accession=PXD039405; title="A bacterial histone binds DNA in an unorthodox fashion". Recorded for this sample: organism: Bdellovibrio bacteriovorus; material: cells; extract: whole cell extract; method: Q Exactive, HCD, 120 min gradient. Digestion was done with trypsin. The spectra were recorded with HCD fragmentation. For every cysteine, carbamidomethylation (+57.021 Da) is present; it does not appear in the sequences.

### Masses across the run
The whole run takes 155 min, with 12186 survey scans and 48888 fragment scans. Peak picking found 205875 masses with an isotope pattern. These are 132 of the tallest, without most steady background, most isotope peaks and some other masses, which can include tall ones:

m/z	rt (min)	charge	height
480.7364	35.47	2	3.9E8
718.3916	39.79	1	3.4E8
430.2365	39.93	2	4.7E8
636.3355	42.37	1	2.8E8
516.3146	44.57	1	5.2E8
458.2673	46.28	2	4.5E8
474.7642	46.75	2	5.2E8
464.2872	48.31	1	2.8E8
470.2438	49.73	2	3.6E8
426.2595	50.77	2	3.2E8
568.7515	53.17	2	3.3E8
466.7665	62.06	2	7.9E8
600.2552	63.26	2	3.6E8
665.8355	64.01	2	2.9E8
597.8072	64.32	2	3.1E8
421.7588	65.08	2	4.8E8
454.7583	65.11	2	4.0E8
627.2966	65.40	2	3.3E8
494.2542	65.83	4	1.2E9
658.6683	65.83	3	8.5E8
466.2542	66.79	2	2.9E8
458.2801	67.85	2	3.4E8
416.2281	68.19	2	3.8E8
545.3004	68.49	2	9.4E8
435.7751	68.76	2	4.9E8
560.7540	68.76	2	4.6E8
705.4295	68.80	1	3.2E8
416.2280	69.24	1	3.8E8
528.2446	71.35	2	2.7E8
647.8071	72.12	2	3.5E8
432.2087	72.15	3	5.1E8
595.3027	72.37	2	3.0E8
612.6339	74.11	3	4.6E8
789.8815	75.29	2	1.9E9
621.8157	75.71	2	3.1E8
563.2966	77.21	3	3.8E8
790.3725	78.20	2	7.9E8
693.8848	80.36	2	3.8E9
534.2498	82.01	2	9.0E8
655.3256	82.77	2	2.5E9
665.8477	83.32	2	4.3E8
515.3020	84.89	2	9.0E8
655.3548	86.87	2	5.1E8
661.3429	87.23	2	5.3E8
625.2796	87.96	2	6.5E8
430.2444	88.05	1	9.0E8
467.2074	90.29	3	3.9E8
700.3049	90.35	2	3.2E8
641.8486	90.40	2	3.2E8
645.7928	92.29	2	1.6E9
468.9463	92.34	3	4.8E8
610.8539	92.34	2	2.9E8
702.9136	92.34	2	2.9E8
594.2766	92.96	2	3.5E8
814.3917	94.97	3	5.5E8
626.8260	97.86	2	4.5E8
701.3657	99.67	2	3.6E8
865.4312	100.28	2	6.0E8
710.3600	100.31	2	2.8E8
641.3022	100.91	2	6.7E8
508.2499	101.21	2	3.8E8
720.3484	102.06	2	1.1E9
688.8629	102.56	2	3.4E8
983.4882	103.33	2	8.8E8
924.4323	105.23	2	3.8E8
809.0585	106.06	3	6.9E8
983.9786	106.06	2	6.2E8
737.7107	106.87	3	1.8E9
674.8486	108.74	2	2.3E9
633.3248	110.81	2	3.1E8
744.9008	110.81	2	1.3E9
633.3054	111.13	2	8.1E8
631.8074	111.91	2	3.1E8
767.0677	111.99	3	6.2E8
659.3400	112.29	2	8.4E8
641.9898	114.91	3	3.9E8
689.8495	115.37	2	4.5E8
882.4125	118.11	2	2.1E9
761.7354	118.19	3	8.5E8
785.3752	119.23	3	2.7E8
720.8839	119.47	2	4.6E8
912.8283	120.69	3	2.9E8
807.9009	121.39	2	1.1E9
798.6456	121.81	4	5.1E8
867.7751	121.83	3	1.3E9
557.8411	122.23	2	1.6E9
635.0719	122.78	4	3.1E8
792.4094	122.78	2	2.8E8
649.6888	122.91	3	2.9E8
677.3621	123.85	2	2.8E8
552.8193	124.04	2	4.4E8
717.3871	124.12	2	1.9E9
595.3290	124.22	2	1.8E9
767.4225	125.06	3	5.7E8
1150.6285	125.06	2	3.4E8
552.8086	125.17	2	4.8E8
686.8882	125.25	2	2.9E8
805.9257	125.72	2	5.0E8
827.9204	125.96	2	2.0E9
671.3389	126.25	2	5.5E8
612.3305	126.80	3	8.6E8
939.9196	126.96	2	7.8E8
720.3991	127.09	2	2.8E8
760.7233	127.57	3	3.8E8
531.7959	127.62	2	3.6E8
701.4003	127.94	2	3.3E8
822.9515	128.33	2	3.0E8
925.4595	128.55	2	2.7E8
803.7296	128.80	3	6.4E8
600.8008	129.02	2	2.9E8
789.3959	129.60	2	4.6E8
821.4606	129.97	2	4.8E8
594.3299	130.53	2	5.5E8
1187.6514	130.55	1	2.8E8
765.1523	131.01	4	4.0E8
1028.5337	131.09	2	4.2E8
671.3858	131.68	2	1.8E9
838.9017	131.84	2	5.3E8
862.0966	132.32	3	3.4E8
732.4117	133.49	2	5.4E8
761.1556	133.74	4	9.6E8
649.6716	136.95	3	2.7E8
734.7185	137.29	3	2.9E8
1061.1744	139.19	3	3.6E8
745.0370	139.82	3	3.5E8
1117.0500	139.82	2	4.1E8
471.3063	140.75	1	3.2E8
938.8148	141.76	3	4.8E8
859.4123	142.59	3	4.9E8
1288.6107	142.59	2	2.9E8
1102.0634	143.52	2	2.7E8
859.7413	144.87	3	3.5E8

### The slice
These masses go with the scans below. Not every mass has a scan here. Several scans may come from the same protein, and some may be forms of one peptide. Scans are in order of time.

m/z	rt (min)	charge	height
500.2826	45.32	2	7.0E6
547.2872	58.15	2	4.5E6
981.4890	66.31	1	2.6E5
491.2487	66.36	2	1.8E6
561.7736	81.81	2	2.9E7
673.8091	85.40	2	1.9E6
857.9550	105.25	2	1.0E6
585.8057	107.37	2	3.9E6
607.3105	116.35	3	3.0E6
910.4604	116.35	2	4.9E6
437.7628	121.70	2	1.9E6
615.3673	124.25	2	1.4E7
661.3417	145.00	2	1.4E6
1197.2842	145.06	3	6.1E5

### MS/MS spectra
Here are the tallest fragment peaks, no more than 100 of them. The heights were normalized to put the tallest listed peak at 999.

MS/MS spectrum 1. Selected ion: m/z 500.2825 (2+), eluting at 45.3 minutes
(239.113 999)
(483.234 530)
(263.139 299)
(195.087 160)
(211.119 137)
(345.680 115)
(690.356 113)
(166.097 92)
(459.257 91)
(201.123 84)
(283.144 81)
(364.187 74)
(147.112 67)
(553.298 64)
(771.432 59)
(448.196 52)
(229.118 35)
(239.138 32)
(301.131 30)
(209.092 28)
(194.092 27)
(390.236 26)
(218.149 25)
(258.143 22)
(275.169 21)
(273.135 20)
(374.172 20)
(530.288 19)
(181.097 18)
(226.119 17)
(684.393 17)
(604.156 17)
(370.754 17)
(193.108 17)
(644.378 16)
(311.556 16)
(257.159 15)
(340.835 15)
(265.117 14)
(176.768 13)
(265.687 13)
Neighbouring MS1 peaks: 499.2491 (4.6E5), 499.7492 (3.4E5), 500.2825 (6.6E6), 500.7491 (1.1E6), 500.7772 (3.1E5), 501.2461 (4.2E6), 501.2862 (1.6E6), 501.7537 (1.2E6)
Match: unassigned

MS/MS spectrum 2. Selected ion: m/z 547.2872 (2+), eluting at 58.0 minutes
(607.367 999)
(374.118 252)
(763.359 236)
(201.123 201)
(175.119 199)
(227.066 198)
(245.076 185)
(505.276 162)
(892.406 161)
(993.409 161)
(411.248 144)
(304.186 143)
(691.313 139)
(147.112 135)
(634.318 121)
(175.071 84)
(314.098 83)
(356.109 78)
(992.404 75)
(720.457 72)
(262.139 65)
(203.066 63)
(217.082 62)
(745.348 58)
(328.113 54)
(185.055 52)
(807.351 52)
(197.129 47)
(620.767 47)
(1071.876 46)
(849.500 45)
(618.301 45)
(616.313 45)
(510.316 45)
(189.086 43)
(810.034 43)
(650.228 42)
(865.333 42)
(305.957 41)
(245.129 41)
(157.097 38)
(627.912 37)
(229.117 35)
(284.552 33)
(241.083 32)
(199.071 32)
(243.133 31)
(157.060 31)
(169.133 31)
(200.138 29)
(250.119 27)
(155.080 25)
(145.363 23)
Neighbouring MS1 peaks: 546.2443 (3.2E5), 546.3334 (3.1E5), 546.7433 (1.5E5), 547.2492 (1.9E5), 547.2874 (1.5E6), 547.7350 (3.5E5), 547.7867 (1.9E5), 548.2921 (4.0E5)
Match: EDELPVVHR
Estimated confidence: 99%
Other candidates: none found
From: Uncharacterized protein (Bd1355, Q6MNA5)
Annotated peaks: {"PV-CO internal": 169.133, "y1+": 175.119, "PV internal": 197.129, "a2+": 217.082, "b2-H2O+": 227.066, "EL internal": 243.133, "b2+": 245.076, "y5++": 304.186, "b3-H2O+": 356.109, "b3+": 374.118, "y3+": 411.248, "y4+": 510.316, "y5+": 607.367, "y6+": 720.457, "y7+": 849.500}

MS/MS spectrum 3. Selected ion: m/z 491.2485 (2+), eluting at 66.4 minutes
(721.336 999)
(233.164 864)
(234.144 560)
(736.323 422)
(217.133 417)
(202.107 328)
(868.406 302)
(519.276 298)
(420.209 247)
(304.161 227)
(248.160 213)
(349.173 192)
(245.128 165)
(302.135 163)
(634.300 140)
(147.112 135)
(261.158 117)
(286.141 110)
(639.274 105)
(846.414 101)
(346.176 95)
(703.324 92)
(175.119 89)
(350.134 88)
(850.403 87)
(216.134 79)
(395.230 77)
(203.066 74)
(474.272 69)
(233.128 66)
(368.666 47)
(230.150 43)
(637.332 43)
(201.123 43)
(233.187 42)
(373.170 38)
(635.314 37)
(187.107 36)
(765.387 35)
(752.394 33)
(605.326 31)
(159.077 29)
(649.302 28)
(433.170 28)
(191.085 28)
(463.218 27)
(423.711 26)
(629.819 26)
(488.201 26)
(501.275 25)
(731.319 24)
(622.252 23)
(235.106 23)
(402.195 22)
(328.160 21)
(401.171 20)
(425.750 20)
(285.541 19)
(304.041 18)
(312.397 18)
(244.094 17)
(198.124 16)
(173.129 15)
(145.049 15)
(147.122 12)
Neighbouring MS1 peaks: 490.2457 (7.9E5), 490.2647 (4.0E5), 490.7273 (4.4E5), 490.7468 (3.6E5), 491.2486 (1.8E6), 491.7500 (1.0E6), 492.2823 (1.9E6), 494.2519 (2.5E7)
Match: LFSDVADSK
Estimated confidence: 99%
Other candidates: none found
From: Uncharacterized protein (Bd1355, Q6MNA5)
Annotated peaks: {"y1+": 147.112, "SD internal": 203.066, "y2-H2O+": 216.134, "a2+": 233.164, "y2+": 234.144, "FS internal": 235.106, "b2+": 261.158, "DVA internal": 286.141, "SDV internal": 302.135, "y3+": 349.173, "FSD internal": 350.134, "SDVA internal": 373.170, "y4-H2O+": 402.195, "y4+": 420.209, "b4+": 463.218, "y5+": 519.276, "y6+": 634.300, "y7-H2O+": 703.324, "y7+": 721.336, "y8+": 868.406}

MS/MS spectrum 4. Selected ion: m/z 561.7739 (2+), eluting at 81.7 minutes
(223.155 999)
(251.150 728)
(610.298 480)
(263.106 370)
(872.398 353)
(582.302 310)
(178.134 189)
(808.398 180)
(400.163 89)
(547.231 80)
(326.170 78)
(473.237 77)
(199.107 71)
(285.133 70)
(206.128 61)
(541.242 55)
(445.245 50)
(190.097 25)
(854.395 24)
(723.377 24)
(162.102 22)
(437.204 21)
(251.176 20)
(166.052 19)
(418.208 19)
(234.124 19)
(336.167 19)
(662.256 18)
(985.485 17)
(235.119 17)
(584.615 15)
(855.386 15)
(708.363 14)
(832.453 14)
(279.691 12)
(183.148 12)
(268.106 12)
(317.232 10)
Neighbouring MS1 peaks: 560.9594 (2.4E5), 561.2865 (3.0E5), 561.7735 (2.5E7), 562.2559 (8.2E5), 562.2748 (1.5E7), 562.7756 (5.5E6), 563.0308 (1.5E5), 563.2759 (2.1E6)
Match: not identified

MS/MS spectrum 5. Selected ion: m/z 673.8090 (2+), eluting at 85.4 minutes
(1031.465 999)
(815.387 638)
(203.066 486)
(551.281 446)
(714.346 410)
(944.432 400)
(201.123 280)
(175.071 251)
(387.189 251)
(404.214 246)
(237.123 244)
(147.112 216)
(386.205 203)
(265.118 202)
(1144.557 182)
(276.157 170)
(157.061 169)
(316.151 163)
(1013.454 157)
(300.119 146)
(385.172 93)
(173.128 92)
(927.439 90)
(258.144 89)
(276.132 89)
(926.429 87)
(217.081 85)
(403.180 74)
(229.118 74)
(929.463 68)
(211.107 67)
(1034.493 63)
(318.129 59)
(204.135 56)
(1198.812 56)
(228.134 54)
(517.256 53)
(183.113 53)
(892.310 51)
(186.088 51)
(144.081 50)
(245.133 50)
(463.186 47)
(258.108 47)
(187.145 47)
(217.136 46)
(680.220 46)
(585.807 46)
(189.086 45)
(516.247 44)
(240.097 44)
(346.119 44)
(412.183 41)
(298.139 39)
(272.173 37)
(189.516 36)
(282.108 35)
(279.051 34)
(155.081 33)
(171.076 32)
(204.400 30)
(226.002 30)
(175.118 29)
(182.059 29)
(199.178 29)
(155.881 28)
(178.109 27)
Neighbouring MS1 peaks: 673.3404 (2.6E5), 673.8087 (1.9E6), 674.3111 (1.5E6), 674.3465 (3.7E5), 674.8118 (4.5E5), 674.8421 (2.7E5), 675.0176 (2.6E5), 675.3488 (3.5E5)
Match: SDLSETYFQEK
Estimated confidence: 99%
Other candidates: none found
From: Uncharacterized protein (Bd1355, Q6MNA5)
Annotated peaks: {"y1+": 147.112, "LS-CO internal": 173.128, "a2+": 175.071, "LS-H2O internal": 183.113, "SE-CO internal": 189.086, "LS internal": 201.123, "b2+": 203.066, "SE internal": 217.081, "DL internal": 229.118, "TY-CO internal": 237.123, "QE-H2O internal": 240.097, "QE internal": 258.108, "y2-H2O+": 258.144, "TY internal": 265.118, "FQ internal": 276.132, "y2+": 276.157, "b3-H2O+": 298.139, "SET-H2O internal": 300.119, "b3+": 316.151, "SET internal": 318.129, "b4-H2O+": 385.172, "y3-H2O+": 386.205, "y3-NH3+": 387.189, "b4+": 403.180, "y3+": 404.214, "TYF internal": 412.183, "y8++": 516.247, "y4+": 551.281, "y5+": 714.346, "y6+": 815.387, "y7-H2O+": 926.429, "y7-H2O+ isotope": 927.439, "y7+": 944.432, "y8-H2O+": 1013.454, "y8+": 1031.465, "y9+": 1144.557}

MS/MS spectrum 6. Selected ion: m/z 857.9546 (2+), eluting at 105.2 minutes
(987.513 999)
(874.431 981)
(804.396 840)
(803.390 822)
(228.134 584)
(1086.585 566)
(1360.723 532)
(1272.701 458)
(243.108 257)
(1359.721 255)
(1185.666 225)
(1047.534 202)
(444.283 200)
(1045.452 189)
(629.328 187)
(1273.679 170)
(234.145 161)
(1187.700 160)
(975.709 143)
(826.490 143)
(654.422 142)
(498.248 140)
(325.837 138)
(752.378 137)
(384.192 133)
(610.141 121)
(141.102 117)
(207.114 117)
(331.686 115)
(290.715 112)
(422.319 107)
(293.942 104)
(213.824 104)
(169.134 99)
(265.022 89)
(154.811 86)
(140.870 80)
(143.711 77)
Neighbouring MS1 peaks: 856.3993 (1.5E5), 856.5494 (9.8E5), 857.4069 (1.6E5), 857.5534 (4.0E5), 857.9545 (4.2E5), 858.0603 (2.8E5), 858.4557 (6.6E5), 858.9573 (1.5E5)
Match: INQSSVVLAGTFTYSK
Estimated confidence: 99%
Other candidates: none found
From: Uncharacterized protein (Bd1355, Q6MNA5)
Annotated peaks: {"b2+": 228.134, "y2+": 234.145, "NQ internal": 243.108, "y4+": 498.248, "b6+": 629.328, "y7+": 803.390, "y7+ isotope": 804.396, "y8+": 874.431, "y9+": 987.513, "y10+": 1086.585, "y11+": 1185.666, "y12+": 1272.701, "y13+": 1359.721}

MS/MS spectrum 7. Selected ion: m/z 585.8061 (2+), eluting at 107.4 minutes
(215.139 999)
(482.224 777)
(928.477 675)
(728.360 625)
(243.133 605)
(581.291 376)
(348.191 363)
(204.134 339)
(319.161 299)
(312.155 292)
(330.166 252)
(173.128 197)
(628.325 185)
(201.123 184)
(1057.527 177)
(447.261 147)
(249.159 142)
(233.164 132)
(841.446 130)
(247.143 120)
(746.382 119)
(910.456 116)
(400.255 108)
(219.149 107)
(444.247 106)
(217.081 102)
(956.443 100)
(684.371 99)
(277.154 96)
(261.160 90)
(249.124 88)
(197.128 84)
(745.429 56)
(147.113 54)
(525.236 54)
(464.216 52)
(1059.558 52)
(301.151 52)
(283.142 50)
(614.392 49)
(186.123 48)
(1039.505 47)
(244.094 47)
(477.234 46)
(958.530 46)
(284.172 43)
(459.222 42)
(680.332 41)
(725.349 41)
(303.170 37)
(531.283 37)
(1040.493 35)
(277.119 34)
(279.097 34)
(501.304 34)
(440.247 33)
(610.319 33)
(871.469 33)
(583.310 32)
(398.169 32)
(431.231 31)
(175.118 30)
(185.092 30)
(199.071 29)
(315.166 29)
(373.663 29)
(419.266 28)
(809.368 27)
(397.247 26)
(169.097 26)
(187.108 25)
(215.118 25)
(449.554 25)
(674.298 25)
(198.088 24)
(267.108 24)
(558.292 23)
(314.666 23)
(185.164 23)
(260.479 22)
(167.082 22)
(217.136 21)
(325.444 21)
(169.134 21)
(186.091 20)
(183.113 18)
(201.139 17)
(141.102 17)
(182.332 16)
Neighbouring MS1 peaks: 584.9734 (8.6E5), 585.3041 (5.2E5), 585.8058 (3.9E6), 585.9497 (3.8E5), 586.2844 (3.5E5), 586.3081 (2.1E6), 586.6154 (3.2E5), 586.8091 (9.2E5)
Match: IESLFVYDGK
Estimated confidence: 99%
Other candidates: none found
From: Uncharacterized protein (Bd1355, Q6MNA5)
Annotated peaks: {"y1+": 147.113, "SL-CO internal": 173.128, "SL-H2O internal": 183.113, "y2-H2O+": 186.123, "y2-NH3+": 187.108, "ES-H2O internal": 199.071, "SL internal": 201.123, "y2+": 204.134, "a2+": 215.139, "ES internal": 217.081, "FV-CO internal": 219.149, "LF-CO internal": 233.164, "b2+": 243.133, "FV internal": 247.143, "LF internal": 261.160, "YD internal": 279.097, "y3-H2O+": 301.151, "b3-H2O+": 312.155, "y3+": 319.161, "b3+": 330.166, "SLF internal": 348.191, "SLFV internal": 447.261, "y4-H2O+": 464.216, "ESLF internal": 477.234, "y4+": 482.224, "FVYD internal": 525.236, "y5+": 581.291, "y6+": 728.360, "y7+": 841.446, "y8+": 928.477, "y9-H2O+": 1039.505, "y9-NH3+": 1040.493, "y9+": 1057.527}

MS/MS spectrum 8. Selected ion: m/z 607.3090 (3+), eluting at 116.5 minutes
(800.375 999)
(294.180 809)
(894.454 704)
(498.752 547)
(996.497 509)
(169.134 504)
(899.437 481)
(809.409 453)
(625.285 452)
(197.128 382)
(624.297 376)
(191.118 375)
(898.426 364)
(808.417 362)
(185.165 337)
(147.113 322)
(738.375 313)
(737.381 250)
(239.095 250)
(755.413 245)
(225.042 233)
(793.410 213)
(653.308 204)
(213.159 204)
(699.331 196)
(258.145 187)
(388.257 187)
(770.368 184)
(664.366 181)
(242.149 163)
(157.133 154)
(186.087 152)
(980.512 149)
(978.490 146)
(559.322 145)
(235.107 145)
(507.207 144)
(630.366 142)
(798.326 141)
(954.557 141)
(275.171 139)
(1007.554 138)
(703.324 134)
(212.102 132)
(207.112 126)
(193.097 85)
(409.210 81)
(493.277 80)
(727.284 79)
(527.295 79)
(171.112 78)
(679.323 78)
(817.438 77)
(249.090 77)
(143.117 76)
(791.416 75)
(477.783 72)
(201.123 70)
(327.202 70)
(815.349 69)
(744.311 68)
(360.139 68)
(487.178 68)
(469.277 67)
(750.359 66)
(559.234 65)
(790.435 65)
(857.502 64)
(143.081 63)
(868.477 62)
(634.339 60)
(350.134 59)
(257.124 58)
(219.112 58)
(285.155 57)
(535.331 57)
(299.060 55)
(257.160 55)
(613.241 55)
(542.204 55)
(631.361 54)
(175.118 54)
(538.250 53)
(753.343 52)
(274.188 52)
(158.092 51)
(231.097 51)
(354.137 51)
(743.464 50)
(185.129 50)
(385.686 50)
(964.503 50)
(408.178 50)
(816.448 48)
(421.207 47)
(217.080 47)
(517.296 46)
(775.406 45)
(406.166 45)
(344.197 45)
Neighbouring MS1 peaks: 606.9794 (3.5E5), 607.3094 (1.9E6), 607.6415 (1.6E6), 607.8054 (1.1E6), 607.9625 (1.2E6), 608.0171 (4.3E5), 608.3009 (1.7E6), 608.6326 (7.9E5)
Match: FSKESYTALEFELQK
Estimated confidence: 90%
Other candidates: none found
From: Hemolysin (AZI85_06315, A0A150WFF4)
Annotated peaks: {"y1+": 147.113, "a2+": 207.112, "b2+": 235.107, "y2-H2O+": 257.160, "y2-NH3+": 258.145, "y2+": 275.171, "y3+": 388.257, "y4+": 517.296, "y5+": 664.366, "y6+": 793.410}
Looks chimeric with: IVNAADDAAGLAISENFK [z=3] - b2+ 213.159, y2+ 294.180, b3+ 327.202, b5+ 469.277, y5+ 624.297, b7+ 699.331, y6+ 737.381, b8+ 770.368, y7+ 808.417, b10+ 898.426

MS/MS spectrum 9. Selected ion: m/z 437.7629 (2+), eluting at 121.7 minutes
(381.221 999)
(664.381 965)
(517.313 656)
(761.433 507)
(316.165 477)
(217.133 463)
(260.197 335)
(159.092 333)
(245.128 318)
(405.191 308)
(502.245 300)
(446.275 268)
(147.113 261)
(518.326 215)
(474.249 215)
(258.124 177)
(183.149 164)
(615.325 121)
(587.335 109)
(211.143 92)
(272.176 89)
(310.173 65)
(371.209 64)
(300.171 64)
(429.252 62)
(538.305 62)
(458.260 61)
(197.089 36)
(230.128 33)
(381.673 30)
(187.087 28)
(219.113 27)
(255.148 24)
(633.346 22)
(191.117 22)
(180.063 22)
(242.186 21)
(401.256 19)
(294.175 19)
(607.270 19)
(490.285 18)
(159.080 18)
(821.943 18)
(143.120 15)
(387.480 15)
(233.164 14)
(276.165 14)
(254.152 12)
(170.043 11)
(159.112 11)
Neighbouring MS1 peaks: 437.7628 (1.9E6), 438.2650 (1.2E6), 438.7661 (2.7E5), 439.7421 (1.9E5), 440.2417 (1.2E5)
Match: LPFAWLK
Estimated confidence: 99%
Other candidates: none found
From: Uncharacterized protein (Bd1355, Q6MNA5)
Annotated peaks: {"y1+": 147.113, "immonium W": 159.092, "a2+": 183.149, "FA-CO internal": 191.117, "b2+": 211.143, "PF-CO internal": 217.133, "FA internal": 219.113, "AW-CO internal": 230.128, "y2-H2O+": 242.186, "PF internal": 245.128, "AW internal": 258.124, "y2+": 260.197, "WL-CO internal": 272.176, "WL internal": 300.171, "PFA internal": 316.165, "AWL internal": 371.209, "y6++": 381.221, "a4+": 401.256, "FAW internal": 405.191, "b4+": 429.252, "y3+": 446.275, "PFAW internal": 502.245, "y4+": 517.313, "a5+": 587.335, "b5+": 615.325, "y5+": 664.381, "y6+": 761.433}

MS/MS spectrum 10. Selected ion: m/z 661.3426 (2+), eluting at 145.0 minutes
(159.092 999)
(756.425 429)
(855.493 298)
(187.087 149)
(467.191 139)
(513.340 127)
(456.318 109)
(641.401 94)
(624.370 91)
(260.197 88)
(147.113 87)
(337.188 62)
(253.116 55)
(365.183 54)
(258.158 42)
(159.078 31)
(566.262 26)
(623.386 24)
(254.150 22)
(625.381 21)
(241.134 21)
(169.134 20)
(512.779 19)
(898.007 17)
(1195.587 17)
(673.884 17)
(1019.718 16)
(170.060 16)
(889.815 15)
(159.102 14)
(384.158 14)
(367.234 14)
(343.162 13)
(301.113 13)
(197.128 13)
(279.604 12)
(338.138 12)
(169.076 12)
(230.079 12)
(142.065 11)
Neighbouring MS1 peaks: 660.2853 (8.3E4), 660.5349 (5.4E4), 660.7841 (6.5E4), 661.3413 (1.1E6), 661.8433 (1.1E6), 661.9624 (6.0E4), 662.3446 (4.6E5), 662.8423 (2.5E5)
Match: none found

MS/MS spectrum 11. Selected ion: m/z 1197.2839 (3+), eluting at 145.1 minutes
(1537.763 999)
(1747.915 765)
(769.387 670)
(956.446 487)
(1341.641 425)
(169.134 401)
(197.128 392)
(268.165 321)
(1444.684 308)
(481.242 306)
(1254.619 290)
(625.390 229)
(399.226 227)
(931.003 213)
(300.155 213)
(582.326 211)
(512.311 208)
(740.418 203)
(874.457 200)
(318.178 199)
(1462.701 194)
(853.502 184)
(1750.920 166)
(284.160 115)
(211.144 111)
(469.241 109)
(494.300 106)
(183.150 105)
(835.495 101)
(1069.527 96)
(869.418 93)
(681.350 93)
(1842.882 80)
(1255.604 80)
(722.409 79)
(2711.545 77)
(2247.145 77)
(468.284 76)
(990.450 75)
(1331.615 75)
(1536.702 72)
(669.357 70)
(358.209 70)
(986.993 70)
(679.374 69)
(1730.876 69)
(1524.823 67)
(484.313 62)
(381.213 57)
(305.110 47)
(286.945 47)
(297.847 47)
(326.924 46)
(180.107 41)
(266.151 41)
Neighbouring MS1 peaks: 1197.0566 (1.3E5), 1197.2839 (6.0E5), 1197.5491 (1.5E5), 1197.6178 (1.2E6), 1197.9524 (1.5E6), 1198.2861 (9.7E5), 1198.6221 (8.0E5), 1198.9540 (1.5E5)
Match: EGLVILDIEDDYSPVALPLPVSGQISGMSLYGNK
Estimated confidence: 99%
Other candidates: none found
From: Uncharacterized protein (Bd1355, Q6MNA5)
Annotated peaks: {"PV-CO internal": 169.134, "LP-CO internal": 183.150, "PV internal": 197.128, "LP internal": 211.144, "SPV-H2O internal": 266.151, "PVA internal": 268.165, "SPV internal": 284.160, "b3+": 300.155, "y3+": 318.178, "b4-H2O+": 381.213, "b4+": 399.226, "PVSGQ internal": 469.241, "y4+": 481.242, "a5+": 484.313, "b5-H2O+": 494.300, "b5+": 512.311, "PVSGQI internal": 582.326, "b6+": 625.390, "y6+": 681.350, "b7-H2O+": 722.409, "b7+": 740.418, "y15++": 769.387, "b8-H2O+": 835.495, "b8+": 853.502, "y8+": 869.418, "y17++": 874.457, "y18++": 931.003, "y9+": 956.446, "y10+": 1069.527, "y12+": 1254.619, "y13+": 1341.641, "b13-H2O+": 1444.684, "b13+": 1462.701, "y15+": 1537.763, "y33++": 1730.876, "y17+": 1747.915}

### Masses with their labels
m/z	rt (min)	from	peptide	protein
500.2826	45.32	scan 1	unknown	-
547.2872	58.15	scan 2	EDELPVVHR	Uncharacterized protein (Q6MNA5)
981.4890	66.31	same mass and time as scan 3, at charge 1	LFSDVADSK	Uncharacterized protein (Q6MNA5)
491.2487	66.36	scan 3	LFSDVADSK	Uncharacterized protein (Q6MNA5)
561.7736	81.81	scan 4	unknown	-
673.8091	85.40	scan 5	SDLSETYFQEK	Uncharacterized protein (Q6MNA5)
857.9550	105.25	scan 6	INQSSVVLAGTFTYSK	Uncharacterized protein (Q6MNA5)
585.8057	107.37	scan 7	IESLFVYDGK	Uncharacterized protein (Q6MNA5)
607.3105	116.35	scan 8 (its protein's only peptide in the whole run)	FSKESYTALEFELQK	Hemolysin (A0A150WFF4) (rests on one peptide)
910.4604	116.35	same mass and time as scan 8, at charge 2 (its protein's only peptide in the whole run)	FSKESYTALEFELQK	Hemolysin (A0A150WFF4) (rests on one peptide)
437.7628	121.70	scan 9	LPFAWLK	Uncharacterized protein (Q6MNA5)
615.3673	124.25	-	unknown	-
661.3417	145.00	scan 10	unknown	-
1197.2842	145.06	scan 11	EGLVILDIEDDYSPVALPLPVSGQISGMSLYGNK	Uncharacterized protein (Q6MNA5)

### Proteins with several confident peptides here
- Scans 2, 3, 5, 6, 7, 9 and 11: 7 peptides of Uncharacterized protein (Bd1355, Q6MNA5). These scans cover residues 213-235, 444-454, 539-572, 720-738 and 745-753 of its 777 residues.